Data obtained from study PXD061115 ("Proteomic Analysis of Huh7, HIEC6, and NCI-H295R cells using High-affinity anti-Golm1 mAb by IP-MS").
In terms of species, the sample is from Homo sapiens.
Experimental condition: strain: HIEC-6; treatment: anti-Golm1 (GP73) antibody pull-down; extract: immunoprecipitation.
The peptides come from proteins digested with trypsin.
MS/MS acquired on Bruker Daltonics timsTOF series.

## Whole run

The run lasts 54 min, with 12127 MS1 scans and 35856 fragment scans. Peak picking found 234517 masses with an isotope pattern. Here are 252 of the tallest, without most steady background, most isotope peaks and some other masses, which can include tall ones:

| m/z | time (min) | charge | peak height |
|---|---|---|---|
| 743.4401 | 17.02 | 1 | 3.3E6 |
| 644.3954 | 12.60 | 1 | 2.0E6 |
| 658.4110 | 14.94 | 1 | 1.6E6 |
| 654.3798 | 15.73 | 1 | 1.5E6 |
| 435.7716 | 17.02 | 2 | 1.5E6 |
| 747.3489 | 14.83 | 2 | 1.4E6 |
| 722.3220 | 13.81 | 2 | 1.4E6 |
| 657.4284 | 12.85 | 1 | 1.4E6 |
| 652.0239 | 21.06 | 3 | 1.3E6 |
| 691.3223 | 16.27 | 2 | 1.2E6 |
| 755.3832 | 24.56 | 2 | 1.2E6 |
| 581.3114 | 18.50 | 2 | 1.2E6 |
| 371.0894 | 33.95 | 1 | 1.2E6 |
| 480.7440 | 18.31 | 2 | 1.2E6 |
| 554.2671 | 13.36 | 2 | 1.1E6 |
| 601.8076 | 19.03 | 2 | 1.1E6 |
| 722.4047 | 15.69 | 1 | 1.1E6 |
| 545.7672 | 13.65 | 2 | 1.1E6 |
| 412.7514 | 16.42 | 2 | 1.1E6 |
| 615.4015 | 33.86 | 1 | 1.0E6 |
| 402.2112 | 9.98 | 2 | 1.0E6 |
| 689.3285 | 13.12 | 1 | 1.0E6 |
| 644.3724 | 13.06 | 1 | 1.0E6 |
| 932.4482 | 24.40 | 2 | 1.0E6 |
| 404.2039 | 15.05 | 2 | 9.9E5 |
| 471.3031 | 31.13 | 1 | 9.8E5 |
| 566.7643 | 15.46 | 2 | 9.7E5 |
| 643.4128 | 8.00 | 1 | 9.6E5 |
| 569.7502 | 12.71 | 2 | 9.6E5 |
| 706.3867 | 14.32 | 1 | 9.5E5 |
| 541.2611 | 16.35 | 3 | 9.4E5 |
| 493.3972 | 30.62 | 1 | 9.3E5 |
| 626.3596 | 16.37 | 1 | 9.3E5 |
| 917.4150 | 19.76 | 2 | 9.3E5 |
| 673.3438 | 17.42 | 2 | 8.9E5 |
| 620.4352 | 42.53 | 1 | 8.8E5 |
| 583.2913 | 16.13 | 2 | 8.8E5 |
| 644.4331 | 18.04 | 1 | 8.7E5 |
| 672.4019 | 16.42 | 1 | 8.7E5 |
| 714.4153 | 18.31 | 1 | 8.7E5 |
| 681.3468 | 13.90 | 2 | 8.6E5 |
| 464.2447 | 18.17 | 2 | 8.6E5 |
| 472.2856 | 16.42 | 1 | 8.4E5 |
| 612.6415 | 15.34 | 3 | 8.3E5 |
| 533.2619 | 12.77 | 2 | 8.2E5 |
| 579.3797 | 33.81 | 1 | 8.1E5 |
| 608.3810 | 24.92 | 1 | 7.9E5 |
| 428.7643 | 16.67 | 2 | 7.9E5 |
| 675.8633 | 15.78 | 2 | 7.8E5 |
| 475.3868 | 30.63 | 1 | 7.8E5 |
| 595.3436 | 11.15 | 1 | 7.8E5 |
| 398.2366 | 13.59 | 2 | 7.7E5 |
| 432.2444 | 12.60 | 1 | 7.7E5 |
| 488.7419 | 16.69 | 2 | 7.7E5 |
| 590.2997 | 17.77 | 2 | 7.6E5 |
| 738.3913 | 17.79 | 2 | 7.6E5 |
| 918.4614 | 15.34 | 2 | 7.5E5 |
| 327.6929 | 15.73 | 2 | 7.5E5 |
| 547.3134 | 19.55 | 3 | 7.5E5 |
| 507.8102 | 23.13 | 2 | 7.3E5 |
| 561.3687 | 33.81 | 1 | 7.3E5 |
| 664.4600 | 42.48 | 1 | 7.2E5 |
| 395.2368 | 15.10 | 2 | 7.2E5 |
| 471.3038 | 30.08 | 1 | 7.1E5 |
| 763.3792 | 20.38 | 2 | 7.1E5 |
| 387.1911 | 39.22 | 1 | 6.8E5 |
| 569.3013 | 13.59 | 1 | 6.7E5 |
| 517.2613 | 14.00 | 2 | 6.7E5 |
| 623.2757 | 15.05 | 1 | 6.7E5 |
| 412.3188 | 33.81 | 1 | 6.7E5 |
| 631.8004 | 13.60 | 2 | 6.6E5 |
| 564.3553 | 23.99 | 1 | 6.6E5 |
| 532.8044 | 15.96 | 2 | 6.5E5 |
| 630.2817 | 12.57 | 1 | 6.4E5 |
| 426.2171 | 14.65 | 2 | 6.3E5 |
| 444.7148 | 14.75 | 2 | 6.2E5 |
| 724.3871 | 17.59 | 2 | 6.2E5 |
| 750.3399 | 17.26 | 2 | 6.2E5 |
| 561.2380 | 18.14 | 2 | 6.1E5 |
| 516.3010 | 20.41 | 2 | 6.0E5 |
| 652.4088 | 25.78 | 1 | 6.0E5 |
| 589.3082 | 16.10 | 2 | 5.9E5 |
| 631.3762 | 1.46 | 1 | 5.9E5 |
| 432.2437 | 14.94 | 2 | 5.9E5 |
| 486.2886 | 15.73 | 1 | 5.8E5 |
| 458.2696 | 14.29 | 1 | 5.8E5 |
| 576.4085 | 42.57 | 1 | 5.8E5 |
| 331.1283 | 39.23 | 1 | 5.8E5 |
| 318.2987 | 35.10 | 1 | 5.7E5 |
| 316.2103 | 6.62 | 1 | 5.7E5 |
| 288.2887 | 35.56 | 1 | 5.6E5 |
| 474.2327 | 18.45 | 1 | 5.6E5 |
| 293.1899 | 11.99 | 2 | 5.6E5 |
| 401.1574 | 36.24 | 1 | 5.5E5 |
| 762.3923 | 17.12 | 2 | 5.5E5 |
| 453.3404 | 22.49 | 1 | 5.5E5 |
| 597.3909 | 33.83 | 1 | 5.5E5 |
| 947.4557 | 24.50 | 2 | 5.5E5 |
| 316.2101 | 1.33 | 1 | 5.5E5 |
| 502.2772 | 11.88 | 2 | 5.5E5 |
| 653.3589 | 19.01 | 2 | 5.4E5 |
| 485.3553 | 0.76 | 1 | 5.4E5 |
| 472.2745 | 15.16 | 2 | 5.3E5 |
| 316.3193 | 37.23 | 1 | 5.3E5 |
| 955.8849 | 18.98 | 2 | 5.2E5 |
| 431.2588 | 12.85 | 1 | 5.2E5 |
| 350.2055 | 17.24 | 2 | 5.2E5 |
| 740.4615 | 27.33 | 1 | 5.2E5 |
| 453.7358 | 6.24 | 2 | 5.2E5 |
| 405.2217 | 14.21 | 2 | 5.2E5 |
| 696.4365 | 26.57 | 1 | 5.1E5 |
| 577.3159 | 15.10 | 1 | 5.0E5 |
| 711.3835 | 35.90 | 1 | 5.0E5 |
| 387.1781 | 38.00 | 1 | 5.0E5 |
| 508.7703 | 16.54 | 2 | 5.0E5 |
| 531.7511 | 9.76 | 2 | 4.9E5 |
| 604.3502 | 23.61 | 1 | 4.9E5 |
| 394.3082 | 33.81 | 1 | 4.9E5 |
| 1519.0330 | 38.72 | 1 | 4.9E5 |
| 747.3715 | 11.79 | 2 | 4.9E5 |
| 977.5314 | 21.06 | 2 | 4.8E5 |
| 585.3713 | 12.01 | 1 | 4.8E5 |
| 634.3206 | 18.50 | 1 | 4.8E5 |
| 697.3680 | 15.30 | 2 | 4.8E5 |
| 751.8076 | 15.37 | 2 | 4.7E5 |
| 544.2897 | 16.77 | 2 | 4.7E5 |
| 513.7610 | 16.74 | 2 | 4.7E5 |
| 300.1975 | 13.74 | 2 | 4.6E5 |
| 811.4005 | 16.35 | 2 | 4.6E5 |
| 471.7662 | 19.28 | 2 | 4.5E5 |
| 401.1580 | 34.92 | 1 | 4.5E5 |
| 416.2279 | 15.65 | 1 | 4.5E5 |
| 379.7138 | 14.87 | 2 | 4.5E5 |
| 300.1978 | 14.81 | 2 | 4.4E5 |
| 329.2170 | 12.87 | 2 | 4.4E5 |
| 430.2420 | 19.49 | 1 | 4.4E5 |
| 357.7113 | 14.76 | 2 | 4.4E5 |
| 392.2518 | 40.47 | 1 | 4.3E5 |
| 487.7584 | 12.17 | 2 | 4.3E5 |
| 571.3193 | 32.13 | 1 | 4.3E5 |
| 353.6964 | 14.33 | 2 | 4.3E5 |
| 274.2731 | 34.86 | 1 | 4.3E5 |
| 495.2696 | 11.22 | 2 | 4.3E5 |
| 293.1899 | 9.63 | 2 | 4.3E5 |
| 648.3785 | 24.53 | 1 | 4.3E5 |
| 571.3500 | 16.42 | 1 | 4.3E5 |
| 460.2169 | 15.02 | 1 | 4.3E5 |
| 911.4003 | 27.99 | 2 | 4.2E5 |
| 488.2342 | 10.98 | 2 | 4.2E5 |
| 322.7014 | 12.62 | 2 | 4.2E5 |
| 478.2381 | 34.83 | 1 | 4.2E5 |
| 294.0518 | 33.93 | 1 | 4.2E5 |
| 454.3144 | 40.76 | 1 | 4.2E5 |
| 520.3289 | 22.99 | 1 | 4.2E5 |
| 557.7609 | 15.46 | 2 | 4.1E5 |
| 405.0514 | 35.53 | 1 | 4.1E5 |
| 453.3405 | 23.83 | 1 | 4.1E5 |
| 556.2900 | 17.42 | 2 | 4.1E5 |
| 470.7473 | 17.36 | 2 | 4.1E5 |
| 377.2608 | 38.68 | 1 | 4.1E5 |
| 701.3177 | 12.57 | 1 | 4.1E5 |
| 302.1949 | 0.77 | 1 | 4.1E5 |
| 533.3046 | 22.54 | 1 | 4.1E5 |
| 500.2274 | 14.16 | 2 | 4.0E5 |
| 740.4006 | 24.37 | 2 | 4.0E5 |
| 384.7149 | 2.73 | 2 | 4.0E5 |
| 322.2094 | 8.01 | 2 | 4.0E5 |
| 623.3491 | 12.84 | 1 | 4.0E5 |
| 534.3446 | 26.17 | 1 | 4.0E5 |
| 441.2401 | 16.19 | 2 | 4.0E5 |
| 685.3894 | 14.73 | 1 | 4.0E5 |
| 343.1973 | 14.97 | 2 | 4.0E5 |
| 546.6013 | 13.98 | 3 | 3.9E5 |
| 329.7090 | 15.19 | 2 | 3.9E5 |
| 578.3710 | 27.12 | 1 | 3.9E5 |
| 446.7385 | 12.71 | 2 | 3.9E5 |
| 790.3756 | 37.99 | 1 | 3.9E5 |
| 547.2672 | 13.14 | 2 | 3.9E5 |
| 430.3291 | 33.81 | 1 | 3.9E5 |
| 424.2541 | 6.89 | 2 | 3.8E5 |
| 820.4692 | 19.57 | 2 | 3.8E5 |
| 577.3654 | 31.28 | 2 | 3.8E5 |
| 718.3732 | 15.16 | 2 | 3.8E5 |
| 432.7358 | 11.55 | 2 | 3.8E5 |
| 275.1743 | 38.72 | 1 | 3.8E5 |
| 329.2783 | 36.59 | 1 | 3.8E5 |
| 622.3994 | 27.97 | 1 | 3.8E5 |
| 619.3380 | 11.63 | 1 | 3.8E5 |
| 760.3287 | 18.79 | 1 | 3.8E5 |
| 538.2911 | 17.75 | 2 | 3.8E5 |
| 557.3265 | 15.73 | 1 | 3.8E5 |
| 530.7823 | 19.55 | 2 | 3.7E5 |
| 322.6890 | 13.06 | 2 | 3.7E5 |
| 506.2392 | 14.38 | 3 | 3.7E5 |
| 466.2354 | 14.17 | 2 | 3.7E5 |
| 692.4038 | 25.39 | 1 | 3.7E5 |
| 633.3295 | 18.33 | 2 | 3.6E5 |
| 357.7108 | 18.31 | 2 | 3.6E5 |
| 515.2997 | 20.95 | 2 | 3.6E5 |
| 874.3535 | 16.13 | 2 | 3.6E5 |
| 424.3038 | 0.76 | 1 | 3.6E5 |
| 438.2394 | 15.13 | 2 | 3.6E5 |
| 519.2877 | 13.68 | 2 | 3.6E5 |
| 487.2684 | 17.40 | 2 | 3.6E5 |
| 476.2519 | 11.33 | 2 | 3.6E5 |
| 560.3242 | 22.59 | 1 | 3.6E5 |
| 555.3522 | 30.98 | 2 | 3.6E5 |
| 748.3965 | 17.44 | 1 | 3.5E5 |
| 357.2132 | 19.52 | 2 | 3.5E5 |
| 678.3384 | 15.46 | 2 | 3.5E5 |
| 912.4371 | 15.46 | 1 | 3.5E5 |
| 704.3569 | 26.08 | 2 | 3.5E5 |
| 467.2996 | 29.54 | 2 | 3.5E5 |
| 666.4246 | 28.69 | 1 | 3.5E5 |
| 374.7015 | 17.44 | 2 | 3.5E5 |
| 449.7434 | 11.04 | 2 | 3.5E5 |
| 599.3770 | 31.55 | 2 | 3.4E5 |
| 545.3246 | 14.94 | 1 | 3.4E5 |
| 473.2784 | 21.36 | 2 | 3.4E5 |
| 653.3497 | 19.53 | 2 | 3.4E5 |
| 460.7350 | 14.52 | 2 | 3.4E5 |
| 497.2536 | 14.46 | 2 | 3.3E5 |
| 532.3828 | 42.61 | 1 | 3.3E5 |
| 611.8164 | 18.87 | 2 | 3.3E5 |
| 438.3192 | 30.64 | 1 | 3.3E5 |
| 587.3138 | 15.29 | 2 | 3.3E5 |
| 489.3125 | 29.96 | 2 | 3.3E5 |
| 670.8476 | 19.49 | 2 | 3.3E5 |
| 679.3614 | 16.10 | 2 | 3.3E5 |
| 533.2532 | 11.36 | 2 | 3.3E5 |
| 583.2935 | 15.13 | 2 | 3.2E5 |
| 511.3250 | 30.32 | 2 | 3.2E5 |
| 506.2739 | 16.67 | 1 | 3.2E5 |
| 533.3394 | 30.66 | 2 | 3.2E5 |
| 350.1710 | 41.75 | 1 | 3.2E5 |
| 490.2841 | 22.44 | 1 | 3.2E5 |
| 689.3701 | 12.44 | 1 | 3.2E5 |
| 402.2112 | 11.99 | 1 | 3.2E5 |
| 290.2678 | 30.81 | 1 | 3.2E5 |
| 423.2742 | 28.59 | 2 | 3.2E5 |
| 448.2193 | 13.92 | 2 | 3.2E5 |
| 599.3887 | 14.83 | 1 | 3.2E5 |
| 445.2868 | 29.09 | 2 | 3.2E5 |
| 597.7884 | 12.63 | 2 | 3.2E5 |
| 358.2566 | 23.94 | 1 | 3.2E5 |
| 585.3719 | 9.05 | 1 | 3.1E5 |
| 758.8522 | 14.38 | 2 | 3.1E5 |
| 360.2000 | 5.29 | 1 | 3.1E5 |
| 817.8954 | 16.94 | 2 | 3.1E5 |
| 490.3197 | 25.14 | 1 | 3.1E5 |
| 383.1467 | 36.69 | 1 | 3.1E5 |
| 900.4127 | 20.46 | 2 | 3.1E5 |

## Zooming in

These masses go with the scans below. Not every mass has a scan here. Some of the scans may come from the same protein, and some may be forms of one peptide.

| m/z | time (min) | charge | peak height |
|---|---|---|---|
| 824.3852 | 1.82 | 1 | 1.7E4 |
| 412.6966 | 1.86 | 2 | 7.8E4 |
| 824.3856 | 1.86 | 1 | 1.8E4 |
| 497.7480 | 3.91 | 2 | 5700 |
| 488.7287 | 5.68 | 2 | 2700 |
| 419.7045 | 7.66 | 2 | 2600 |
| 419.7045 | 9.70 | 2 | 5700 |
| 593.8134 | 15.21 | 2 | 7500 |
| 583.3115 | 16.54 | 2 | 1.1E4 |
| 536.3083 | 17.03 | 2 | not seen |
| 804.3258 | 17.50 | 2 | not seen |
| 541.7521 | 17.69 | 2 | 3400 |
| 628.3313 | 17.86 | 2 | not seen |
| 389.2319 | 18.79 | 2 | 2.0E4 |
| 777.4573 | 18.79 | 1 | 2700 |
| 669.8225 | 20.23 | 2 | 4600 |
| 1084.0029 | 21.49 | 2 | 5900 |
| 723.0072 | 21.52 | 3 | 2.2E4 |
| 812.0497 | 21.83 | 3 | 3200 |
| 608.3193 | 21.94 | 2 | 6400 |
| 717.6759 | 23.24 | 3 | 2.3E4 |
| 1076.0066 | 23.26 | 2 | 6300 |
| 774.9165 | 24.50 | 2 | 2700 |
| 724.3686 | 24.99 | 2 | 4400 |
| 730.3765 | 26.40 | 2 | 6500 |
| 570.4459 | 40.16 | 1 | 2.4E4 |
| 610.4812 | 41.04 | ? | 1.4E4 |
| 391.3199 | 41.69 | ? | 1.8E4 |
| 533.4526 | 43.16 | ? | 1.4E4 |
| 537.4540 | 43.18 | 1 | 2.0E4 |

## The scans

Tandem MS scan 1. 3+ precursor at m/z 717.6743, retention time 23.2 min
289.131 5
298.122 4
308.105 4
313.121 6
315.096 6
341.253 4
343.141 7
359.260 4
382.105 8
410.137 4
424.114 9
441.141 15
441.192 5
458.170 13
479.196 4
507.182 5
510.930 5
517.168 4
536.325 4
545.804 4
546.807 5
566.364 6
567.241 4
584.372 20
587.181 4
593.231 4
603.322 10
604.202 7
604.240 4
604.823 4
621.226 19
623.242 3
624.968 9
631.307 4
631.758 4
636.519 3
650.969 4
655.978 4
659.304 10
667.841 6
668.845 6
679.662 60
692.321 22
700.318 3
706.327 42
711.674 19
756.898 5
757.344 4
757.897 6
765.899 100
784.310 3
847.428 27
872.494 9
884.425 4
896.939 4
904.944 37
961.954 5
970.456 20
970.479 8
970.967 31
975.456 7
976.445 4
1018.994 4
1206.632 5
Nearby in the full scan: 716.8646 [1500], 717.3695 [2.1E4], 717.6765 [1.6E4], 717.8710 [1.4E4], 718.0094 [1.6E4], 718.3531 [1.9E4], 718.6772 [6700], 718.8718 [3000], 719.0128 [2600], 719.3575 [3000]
Annotation: y3 (359.260), y5 (584.372), y7 (872.494), y9^2 (545.804), y10^2 (603.322), y11^2 (667.841), y13^2 (765.899), y14^2 (847.428), y15^2 (904.944), y16^2 (970.479), y17^2 (1018.994), y17^3 (679.662), b3 (343.141), b4 (458.170), b5 (621.226), y3-18 (341.253), y13-18^2 (756.898), y16-17^2 (961.954), b4-17 (441.141), b5-17 (604.202), a5 (593.231), parent-18^3 (711.674), int. C(+57.02)K (289.131), int. FC(+57.02) (308.105), int. MDY (410.137), int. PMDYP (604.240), int. PVEDAF (659.304)
Candidates, best first:
#1 NPMDYPVEDAFC(+57.02)KPQLVK | 99%

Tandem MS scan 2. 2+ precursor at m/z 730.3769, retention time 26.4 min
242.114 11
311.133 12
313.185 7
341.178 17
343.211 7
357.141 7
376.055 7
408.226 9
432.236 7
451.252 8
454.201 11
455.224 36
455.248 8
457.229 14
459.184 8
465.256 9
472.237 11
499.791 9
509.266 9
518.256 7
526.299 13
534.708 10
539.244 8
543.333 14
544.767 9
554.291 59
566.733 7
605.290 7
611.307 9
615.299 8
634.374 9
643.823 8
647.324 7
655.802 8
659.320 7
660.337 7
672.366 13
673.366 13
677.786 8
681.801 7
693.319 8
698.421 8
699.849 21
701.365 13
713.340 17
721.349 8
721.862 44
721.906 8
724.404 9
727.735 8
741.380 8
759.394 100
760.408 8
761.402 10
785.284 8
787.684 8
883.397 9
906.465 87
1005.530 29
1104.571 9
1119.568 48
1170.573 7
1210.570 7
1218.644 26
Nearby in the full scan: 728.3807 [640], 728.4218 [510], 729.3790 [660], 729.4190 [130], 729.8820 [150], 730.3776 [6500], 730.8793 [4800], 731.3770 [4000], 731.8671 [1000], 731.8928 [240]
Annotation: y3 (343.211), y5 (543.333), y6 (672.366), y7 (759.394), y8 (906.465), y9 (1005.530), y10 (1119.568), y11 (1218.644), b2 (242.114), b3 (341.178), b4 (455.224), b5 (554.291), b6 (701.365), y5-17 (526.299), y7-18 (741.380), b11-18 (1170.573), a3 (313.185), a6 (673.366), parent-17^2 (721.862)
Candidates, best first:
#1 (+26.02)-TNVNVFSELSAPR | 90%

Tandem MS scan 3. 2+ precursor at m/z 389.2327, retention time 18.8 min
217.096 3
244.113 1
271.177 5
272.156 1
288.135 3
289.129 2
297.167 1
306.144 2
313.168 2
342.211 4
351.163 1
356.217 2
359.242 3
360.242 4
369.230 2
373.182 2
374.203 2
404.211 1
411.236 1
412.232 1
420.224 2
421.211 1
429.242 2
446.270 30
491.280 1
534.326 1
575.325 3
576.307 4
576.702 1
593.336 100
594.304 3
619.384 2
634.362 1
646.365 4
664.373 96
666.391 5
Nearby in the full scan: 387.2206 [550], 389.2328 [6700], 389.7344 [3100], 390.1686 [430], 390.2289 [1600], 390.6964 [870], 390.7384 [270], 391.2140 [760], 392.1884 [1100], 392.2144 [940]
Annotation: y3 (359.242), y4 (446.270), y5 (593.336), y6 (664.373), b5 (575.325), b6 (646.365), y3-17 (342.211), y4-17 (429.242), y5-17 (576.307), int. AFS-18 (288.135), int. AFS (306.144)
Candidates, best first:
#1 LAFSRAL | 99%

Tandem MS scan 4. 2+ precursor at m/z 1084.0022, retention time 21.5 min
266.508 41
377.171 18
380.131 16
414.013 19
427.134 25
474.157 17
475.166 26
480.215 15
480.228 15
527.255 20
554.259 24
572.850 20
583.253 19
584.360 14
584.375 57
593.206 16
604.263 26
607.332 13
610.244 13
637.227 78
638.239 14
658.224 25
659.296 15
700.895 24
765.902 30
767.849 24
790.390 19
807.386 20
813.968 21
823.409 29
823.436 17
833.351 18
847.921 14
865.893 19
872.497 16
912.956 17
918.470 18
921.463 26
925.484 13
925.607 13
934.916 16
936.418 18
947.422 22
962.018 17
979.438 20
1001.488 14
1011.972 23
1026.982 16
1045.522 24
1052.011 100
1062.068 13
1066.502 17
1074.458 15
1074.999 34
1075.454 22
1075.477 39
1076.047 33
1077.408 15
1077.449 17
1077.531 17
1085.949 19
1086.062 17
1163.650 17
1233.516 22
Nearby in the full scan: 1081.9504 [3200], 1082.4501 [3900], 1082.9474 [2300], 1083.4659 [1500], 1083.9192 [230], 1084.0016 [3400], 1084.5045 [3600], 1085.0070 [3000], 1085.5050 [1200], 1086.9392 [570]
Against scan 1, this peptide measures about 15.99 Da heavier. The peaks in common include that scan's y5, y7 and y13^2. Shifted by that mass, divided by the ion's charge: scan 1's b4 to 474.157, b5 to 637.227, y17^2 to 1026.982.
Annotation: y5 (584.375), y7 (872.497), y13^2 (765.902), y17^2 (1026.982), b4 (474.157), b5 (637.227), b7 (833.351), b9 (1077.408), parent-64^2 (1052.011), parent-18^2 (1074.999)
Candidates, best first:
#1 NPM(+15.99)DYPVEDAFC(+57.02)KPQLVK | 90%

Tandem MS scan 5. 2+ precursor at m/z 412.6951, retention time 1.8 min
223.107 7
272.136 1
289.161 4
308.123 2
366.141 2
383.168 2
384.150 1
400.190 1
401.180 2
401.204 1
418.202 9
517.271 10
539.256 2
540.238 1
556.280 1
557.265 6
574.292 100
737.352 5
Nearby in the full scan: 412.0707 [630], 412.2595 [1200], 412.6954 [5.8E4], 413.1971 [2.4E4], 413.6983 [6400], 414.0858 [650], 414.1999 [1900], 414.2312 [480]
Annotation: y2 (289.161), y3 (418.202), y4 (517.271), y5 (574.292), y6 (737.352), b3 (308.123), y2-17 (272.136), y3-18 (400.190), y3-17 (401.180), y5-18 (556.280), y5-17 (557.265), a2 (223.107)
Candidates, best first:
#1 SYGVENR | 99%

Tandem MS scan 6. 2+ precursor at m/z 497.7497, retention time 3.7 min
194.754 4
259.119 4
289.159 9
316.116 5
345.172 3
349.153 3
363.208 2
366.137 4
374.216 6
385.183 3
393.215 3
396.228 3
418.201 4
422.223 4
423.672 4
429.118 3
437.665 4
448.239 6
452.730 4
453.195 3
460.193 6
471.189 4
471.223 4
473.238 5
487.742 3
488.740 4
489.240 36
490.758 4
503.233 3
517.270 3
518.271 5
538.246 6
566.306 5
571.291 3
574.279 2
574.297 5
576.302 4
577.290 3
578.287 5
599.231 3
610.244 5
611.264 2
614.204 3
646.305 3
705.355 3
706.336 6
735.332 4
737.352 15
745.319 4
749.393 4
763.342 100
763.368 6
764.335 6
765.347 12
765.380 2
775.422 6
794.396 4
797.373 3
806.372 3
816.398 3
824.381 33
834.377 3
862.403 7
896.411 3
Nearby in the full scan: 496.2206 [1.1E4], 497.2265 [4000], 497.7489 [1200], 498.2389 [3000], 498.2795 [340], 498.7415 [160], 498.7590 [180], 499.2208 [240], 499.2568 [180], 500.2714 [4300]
Annotation: y2 (289.159), y3 (418.201), y4 (517.270), y5 (574.297), y6 (737.352), y7 (824.381), b5 (577.290), b6 (706.336), y7-18 (806.372), a3 (393.215), parent-18^2 (488.740), parent-17^2 (489.240)
Candidates, best first:
#1 K(+42.01)SYGVENR | 45%
#2 (+42.01)-KSYGVENR | 45%
Localization is not certain.

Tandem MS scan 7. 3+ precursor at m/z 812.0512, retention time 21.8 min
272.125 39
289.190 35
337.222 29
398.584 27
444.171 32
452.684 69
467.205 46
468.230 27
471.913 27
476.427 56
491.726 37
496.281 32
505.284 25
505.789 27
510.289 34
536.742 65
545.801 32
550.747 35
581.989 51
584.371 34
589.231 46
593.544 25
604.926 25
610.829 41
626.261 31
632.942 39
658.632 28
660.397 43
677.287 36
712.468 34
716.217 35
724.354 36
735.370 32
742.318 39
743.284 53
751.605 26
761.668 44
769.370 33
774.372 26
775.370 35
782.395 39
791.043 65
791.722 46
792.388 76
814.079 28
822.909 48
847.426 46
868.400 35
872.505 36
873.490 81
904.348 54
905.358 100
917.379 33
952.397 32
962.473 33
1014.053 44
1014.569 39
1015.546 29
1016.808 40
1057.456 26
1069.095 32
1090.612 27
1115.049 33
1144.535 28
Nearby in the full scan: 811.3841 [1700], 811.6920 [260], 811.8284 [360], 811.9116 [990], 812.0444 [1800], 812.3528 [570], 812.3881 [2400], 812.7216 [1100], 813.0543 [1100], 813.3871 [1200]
Against scan 4, this peptide measures about 267.14 Da heavier. The peaks in common include that scan's y5 and y7. Shifted by that mass: scan 4's b5 to 904.348 (b7 here).
Annotation: y5 (584.371), y6 (712.468), y7 (872.505), y8^2 (510.289), y9 (1090.612), y9^2 (545.801), y14^2 (847.426), b5 (626.261), b7 (904.348), b7^2 (452.684), b9^2 (550.747), b19^2 (1144.535), b7-17^2 (444.171), b15-17^2 (917.379)
Candidates, best first:
#1 (-17.03)-QRNPM(+15.99)DYPVEDAFC(+57.02)KPQLVK | 99%

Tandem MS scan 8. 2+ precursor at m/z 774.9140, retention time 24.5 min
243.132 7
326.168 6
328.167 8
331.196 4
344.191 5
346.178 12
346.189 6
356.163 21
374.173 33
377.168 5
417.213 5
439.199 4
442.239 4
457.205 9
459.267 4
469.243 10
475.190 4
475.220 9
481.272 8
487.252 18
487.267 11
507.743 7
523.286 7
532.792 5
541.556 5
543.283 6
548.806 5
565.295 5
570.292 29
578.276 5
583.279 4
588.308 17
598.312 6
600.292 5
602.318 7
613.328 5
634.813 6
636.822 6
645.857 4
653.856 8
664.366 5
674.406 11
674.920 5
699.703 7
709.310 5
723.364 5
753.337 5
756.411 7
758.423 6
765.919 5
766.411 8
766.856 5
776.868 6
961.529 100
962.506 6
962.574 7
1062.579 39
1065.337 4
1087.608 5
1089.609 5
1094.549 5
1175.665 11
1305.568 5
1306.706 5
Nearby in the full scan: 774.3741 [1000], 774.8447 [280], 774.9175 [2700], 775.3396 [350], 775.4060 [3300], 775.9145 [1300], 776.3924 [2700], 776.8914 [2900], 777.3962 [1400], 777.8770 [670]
Annotation: y3 (331.196), y5 (565.295), y6 (664.366), y9 (961.529), y9^2 (481.272), y10 (1062.579), y11 (1175.665), y12 (1306.706), y12^2 (653.856), b2 (243.132), b3 (374.173), b4 (487.252), b5 (588.308), y10-17^2 (523.286), b3-18 (356.163), b4-18 (469.243), b5-18 (570.292), a3 (346.178), parent-18^2 (765.919), parent-17^2 (766.411)
Candidates, best first:
#1 EIMLTPVTVAYSPK | 99%

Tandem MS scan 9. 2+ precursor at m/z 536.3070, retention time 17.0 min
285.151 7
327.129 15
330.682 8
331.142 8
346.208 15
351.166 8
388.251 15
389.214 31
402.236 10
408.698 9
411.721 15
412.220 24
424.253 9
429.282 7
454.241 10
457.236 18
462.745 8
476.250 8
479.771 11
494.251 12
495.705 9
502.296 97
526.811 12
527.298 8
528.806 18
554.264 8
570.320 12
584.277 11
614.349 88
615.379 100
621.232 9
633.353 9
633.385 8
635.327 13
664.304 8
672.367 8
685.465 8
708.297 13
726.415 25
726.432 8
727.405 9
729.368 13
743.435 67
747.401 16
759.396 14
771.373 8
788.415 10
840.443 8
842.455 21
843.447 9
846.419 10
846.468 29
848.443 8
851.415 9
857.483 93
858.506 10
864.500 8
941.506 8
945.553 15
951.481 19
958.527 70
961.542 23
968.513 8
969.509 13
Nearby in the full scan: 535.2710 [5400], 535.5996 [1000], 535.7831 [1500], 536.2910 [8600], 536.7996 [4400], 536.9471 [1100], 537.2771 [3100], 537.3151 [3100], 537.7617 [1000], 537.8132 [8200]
Annotation: y3 (389.214), y4 (502.296), y5 (615.379), y6 (743.435), y7 (857.483), y8 (958.527), y8^2 (479.771), b4 (457.236), b5 (570.320), y6-17 (726.415), y7-17 (840.443), y8-17 (941.506), parent-18^2 (527.298)
Candidates, best first:
#1 ITNQILVDR | 99%

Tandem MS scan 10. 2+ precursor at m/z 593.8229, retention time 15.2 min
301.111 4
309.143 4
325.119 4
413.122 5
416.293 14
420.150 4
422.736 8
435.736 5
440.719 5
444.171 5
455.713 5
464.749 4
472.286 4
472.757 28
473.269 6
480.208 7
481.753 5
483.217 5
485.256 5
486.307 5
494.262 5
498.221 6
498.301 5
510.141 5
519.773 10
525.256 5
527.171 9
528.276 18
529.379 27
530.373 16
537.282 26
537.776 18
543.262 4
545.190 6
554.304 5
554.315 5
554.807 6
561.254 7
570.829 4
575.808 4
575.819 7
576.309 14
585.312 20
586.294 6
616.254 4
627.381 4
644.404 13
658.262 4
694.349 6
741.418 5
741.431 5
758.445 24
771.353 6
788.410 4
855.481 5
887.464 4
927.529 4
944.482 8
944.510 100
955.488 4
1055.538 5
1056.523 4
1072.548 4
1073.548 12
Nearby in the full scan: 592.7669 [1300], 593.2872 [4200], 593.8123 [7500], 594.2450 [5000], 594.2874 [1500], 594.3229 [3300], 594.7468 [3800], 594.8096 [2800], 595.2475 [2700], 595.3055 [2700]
Annotation: y3 (416.293), y4 (529.379), y5 (644.404), y6 (758.445), y8 (944.510), y8^2 (472.757), y9 (1073.548), y9^2 (537.282), b6 (658.262), b7 (771.353), y5-17 (627.381), y6-17 (741.418), y7-17^2 (435.736), y9-18 (1055.538), y9-17 (1056.523), y9-18^2 (528.276), parent-17^2 (585.312), int. GEN (301.111)
Candidates, best first:
#1 LEGENDLLKR | 99%

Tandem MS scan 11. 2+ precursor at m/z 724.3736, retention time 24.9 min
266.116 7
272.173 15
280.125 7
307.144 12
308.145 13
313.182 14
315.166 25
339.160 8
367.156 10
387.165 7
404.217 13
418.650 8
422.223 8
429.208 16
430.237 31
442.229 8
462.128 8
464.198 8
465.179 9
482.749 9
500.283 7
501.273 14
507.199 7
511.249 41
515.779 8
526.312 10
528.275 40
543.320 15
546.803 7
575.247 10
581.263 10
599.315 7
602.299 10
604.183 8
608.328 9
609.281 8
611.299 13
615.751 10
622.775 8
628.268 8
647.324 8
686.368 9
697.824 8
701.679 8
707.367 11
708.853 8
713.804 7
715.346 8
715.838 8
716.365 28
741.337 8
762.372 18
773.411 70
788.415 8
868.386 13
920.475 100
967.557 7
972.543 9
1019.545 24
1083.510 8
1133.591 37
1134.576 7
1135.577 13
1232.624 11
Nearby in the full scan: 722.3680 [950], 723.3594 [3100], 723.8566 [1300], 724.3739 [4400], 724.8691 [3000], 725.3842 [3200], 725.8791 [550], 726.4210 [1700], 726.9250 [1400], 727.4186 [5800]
Annotation: y2 (272.173), y4 (430.237), y5 (543.320), y6 (686.368), y7 (773.411), y8 (920.475), y9 (1019.545), y10 (1133.591), b3 (315.166), b4 (429.208), b5 (528.275), b7 (762.372), y9-18^2 (501.273), y11-17^2 (608.328), b5-17 (511.249), a5 (500.283)
Candidates, best first:
#1 TNVNVFSE(+14.02)LSAPR | 90%

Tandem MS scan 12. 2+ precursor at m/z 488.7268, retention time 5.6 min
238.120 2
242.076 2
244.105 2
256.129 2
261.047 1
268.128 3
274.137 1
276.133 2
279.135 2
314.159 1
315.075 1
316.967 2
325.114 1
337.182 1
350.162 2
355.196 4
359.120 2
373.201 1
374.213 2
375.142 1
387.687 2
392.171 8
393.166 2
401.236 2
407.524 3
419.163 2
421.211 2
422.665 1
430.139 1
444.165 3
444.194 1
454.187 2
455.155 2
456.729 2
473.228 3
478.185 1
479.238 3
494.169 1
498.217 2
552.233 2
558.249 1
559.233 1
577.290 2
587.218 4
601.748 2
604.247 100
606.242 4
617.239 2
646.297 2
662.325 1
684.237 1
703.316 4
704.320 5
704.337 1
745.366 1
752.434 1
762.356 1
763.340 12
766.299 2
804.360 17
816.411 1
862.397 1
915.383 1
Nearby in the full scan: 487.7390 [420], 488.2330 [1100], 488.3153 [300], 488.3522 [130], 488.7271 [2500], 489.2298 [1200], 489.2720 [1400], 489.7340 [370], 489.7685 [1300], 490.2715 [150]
Annotation: y3 (392.171), y5 (604.247), y6 (703.316), y7 (804.360), b3 (274.137), b4 (373.201), y3-17 (375.142), y5-17 (587.218), b3-18 (256.129), b4-18 (355.196), int. PDGC(+57.02) (430.139)
Candidates, best first:
#1 ATTVPDGC(+57.02)R | 99%

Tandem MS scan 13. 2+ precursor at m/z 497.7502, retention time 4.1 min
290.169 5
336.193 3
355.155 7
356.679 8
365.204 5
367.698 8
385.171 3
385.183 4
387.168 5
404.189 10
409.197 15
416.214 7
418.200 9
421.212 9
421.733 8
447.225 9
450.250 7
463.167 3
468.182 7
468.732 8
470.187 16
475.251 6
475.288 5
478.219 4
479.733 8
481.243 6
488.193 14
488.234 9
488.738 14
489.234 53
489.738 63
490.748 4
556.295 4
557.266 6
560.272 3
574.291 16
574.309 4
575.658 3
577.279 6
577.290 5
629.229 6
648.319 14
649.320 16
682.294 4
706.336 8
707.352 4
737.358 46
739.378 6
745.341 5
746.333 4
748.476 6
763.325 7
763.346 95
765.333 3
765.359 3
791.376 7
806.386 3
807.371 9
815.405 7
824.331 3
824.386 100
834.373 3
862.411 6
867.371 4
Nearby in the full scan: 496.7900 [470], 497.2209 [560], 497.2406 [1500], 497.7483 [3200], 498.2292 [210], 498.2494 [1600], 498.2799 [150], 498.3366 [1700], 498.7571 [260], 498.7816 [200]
Against scan 5, the neutral mass is about 170.11 Da heavier. Recurring here: scan 5's y3, y5 and y6.
Annotation: y3 (418.200), y5 (574.291), y6 (737.358), y7 (824.386), b3 (421.212), b4 (478.219), b5 (577.290), b6 (706.336), y5-17 (557.266), y7-18 (806.386), y7-17 (807.371), y7-17^2 (404.189), b5-17 (560.272), parent-18^2 (488.738), parent-17^2 (489.234), parent-17^2+i (489.738)
Candidates, best first:
#1 (+42.01)-KSYGVENR | 75%
#2 K(+42.01)SYGVENR | 15%
Localization is not certain.

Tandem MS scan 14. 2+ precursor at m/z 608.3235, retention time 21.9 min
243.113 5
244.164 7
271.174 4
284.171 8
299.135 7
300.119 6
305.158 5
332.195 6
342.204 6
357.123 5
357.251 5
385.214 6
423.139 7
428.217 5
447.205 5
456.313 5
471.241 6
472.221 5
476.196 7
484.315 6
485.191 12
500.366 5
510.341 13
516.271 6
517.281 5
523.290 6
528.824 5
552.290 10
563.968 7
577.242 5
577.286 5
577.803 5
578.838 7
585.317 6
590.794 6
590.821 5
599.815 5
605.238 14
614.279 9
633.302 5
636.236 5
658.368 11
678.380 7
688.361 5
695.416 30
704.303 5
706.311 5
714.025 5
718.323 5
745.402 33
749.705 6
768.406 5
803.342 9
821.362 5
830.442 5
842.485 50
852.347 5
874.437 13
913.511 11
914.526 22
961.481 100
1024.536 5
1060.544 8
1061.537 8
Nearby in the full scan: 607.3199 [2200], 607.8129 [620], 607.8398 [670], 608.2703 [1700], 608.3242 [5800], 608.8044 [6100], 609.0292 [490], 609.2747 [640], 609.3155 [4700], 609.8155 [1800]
Annotation: y2 (244.164), y3 (357.251), y4 (456.313), y6 (658.368), y7 (745.402), y8 (874.437), y9 (961.481), y10 (1060.544), b3 (342.204), b4 (471.241), parent-17^2 (599.815)
Candidates, best first:
#1 (+42.01)-LVSESSDVLPK | 85%

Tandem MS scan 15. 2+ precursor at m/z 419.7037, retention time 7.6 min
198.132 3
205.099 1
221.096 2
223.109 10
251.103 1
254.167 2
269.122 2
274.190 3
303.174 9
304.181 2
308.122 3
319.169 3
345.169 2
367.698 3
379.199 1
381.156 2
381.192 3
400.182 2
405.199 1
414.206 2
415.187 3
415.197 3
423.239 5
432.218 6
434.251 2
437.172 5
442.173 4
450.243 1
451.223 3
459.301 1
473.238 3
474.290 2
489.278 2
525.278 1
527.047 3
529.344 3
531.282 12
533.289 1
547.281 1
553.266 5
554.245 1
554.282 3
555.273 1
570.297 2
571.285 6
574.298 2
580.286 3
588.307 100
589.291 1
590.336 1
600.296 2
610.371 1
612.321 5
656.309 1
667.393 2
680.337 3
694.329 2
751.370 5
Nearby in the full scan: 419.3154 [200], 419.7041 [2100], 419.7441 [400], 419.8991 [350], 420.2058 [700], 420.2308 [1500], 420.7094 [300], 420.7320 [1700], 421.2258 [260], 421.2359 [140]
Compared with scan 5, the neutral mass is about 14.02 Da heavier. Shared peaks include that scan's b3. Moved by the same mass: scan 5's y2 to 303.174, y3 to 432.218, y4 to 531.282, y5 to 588.307, y6 to 751.370.
Annotation: y2 (303.174), y3 (432.218), y4 (531.282), y5 (588.307), y6 (751.370), b2 (251.103), b3 (308.122), y3-18 (414.206), y3-17 (415.197), y5-18 (570.297), y5-17 (571.285), a2 (223.109), int. GVEN (400.182)
Candidates, best first:
#1 SYGVENR(+14.02) | 60%
#2 SYGVE(+14.02)NR | 30%
Localization is not certain.

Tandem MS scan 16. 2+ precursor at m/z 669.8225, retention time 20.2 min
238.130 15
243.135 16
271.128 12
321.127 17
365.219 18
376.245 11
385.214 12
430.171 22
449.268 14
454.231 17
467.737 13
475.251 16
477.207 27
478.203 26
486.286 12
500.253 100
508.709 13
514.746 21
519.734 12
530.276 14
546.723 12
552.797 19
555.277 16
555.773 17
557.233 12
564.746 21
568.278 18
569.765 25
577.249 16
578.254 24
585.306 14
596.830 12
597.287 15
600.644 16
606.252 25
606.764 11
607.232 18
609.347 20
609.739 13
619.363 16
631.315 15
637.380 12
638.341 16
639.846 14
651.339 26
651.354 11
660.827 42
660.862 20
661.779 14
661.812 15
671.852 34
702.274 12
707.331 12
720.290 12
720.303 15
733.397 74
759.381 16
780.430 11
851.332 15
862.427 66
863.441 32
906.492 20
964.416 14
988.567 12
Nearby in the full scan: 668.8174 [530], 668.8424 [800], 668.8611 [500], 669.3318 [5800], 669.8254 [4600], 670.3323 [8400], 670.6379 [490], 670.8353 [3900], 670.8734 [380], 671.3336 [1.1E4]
Annotation: y5 (619.363), y6 (733.397), y8^2 (500.253), b4 (477.207), b5 (606.252), b6 (720.290), b7 (851.332), b8 (964.416), y9-18^2 (555.773), a5 (578.254)
Candidates, best first:
#1 (-17.03)-QVEHENMLSLR | 99%

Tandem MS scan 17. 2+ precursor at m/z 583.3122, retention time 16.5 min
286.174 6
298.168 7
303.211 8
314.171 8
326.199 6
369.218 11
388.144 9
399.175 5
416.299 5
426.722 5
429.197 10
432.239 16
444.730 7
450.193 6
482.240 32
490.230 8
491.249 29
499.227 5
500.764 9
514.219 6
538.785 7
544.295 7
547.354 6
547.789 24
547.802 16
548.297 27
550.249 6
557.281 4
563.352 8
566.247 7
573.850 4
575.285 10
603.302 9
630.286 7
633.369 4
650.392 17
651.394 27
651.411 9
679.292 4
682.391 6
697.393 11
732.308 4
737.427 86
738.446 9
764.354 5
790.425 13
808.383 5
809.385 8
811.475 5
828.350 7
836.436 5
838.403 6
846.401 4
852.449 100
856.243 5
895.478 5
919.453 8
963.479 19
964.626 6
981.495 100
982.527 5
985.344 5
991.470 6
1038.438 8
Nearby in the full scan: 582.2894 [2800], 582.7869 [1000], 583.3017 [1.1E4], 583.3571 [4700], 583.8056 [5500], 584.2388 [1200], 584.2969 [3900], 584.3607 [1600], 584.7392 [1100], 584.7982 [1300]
Annotation: y2 (303.211), y3 (416.299), y5 (650.392), y6 (737.427), y6^2 (369.218), y7 (852.449), y8 (981.495), y8^2 (491.249), y9^2 (547.802), b3 (314.171), b4 (429.197), y5-17 (633.369), y8-18 (963.479), y8-18^2 (482.240), y9-18^2 (538.785), b7-18 (732.308), a3 (286.174)
Candidates, best first:
#1 ALEDSSFLKR | 99%

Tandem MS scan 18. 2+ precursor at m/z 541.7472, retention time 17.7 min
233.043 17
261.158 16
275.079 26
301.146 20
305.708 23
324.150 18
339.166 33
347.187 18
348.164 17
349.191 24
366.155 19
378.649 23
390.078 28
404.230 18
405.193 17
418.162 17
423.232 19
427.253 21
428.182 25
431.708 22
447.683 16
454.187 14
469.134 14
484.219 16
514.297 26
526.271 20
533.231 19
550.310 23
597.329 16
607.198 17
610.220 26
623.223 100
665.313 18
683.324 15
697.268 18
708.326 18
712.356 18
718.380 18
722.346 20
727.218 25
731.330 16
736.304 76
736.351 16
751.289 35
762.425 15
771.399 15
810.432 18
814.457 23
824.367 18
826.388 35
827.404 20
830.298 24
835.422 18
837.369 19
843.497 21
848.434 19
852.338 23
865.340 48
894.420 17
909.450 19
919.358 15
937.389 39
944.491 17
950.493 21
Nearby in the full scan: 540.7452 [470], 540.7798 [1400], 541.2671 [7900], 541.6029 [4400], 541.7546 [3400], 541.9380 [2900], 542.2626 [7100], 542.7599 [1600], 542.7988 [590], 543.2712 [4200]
Annotation: y3 (347.187), y5 (597.329), y6 (712.356), y7 (826.388), b5 (623.223), b6 (736.304), b7 (865.340), y6-17^2 (348.164), y7-17^2 (405.193), b4-17 (469.134), b8-17 (919.358), parent-17^2 (533.231)
Candidates, best first:
#1 C(+39.99)LNDHLEAK | 70%

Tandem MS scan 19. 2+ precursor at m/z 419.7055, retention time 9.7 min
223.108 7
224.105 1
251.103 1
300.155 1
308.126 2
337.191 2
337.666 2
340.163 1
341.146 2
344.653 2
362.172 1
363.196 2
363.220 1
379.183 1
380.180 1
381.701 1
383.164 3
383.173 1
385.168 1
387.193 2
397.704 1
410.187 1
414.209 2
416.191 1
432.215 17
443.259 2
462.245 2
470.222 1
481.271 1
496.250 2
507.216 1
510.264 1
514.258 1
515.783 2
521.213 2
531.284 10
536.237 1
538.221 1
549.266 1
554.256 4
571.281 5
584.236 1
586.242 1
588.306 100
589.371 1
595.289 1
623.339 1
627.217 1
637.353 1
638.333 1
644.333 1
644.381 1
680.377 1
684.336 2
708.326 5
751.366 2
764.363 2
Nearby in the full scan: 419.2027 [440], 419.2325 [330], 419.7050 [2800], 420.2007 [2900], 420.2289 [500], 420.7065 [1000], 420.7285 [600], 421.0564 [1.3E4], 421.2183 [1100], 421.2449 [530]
Compared with scan 5, the neutral mass is about 14.02 Da heavier. Shared peaks include scan 5's b3. Moved by the same mass: that scan's y3 to 432.215, y4 to 531.284, y5 to 588.306, y6 to 751.366.
Annotation: y3 (432.215), y4 (531.284), y5 (588.306), y6 (751.366), b2 (251.103), b3 (308.126), y3-18 (414.209), y4-17 (514.258), y5-17 (571.281), a2 (223.108), int. GVE(+14.02) (300.155)
Candidates, best first:
#1 SYGVE(+14.02)NR | 75%
#2 SYGVENR(+14.02) | 10%
Localization is not certain.

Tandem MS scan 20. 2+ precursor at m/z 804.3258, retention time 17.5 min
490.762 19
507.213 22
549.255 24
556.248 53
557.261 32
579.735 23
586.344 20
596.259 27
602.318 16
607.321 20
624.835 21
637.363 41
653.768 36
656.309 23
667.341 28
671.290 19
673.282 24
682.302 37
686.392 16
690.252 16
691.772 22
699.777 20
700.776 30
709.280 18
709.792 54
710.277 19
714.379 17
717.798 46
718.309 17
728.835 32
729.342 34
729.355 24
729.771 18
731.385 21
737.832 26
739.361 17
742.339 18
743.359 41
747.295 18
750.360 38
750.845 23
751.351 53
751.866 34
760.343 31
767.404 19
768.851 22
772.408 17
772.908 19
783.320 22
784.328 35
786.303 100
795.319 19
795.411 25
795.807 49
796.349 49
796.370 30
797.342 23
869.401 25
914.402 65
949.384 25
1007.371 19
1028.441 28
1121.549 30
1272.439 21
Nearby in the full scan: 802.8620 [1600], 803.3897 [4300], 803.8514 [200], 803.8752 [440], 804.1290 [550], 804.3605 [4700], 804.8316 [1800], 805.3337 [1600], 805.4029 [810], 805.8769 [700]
Annotation: y4 (556.248), y5 (671.290), y6 (786.303), y7 (914.402), y8 (1028.441), y9^2 (596.259), y10^2 (653.768), y11^2 (717.798), y11-17^2 (709.280), parent-18^2 (795.319), parent-17^2 (795.807)
Candidates, best first:
#1 (+26.02)-M(+15.99)QDYNKDDMSYR | 90%

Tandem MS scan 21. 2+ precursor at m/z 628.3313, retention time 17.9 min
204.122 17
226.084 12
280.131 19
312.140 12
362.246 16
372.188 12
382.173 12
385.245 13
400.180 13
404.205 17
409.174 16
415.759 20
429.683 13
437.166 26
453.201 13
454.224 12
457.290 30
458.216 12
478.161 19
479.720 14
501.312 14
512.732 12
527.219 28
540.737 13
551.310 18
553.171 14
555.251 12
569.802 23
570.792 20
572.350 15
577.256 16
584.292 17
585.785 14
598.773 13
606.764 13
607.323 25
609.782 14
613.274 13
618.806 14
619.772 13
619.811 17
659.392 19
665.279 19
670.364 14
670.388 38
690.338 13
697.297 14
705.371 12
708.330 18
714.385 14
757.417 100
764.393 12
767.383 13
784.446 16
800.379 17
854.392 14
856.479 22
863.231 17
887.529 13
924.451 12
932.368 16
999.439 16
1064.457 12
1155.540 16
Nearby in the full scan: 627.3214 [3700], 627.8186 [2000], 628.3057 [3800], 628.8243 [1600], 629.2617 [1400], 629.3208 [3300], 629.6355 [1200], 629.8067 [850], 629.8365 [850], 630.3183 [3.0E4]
Annotation: y6 (670.388), y7 (757.417), y8 (856.479), b4 (400.180), b8 (800.379), y11-18^2 (569.802), b4-18 (382.173), b9-17 (854.392), a4 (372.188), parent-17^2 (619.811)
Candidates, best first:
#1 VGENVSDVAPIR | 90%

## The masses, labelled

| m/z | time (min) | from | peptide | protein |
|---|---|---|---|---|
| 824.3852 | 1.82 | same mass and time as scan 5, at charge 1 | SYGVENR | GPRC5A |
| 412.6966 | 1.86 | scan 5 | SYGVENR | GPRC5A |
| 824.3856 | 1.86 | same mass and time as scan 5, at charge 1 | SYGVENR | GPRC5A |
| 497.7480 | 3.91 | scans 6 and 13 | (+42.01)-KSYGVENR (site uncertain) | GPRC5A |
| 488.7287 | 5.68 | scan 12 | ATTVPDGC(+57.02)R | GPRC5A |
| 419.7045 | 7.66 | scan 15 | SYGVENR(+14.02) (site uncertain) | GPRC5A |
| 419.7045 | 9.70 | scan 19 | SYGVE(+14.02)NR (site uncertain) | GPRC5A |
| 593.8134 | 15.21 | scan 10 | LEGENDLLKR | CALCOCO2 |
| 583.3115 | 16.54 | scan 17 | ALEDSSFLKR | LMO7 |
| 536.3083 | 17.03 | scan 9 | ITNQILVDR | MPHOSPH9 |
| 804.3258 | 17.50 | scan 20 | (+26.02)-M(+15.99)QDYNKDDMSYR | LMO7 |
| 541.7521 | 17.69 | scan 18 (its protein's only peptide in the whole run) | C(+39.99)LNDHLEAK (uncertain) | NCOA4, if the peptide is right (rests on one peptide) |
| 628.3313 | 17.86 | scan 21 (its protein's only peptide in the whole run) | VGENVSDVAPIR | TUBGCP6 (rests on one peptide) |
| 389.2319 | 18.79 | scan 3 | LAFSRAL | CTR9 |
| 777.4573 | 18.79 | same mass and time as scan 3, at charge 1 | LAFSRAL | CTR9 |
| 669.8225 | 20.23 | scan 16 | (-17.03)-QVEHENMLSLR | MPHOSPH9 |
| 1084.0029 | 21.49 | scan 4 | NPM(+15.99)DYPVEDAFC(+57.02)KPQLVK | GPRC5A |
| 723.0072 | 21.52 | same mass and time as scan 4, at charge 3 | NPM(+15.99)DYPVEDAFC(+57.02)KPQLVK | GPRC5A |
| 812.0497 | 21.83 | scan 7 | (-17.03)-QRNPM(+15.99)DYPVEDAFC(+57.02)KPQLVK | GPRC5A |
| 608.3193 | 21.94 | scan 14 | (+42.01)-LVSESSDVLPK | KRT8 (or a close relative) |
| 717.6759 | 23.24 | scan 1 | NPMDYPVEDAFC(+57.02)KPQLVK | GPRC5A |
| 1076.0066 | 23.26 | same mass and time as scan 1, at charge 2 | NPMDYPVEDAFC(+57.02)KPQLVK | GPRC5A |
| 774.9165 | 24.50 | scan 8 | EIMLTPVTVAYSPK | MPHOSPH9 |
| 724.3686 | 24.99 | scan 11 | TNVNVFSE(+14.02)LSAPR | GPRC5A |
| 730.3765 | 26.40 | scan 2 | (+26.02)-TNVNVFSELSAPR | GPRC5A |
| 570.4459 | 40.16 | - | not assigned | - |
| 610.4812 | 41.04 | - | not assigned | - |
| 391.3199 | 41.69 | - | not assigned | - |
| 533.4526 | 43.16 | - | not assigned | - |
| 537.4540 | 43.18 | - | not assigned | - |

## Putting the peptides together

- Scans 1, 2, 4, 5, 6, 7, 11, 12, 13, 15 and 19: 6 peptides of Retinoic acid-induced protein 3 (GPRC5A, Q8NFJ5). These scans cover residues 2-10, 160-172 and 271-298 of its 357 residues.
- Scans 8, 9 and 16: 3 peptides of M-phase phosphoprotein 9 (MPHOSPH9, Q99550). These scans cover residues 638-646, 796-806 and 973-986 of its 1183 residues.
- Scans 17 and 20: 2 peptides of LIM domain only protein 7 (LMO7, Q8WWI1). These scans cover residues 207-216 and 286-297 of its 1683 residues.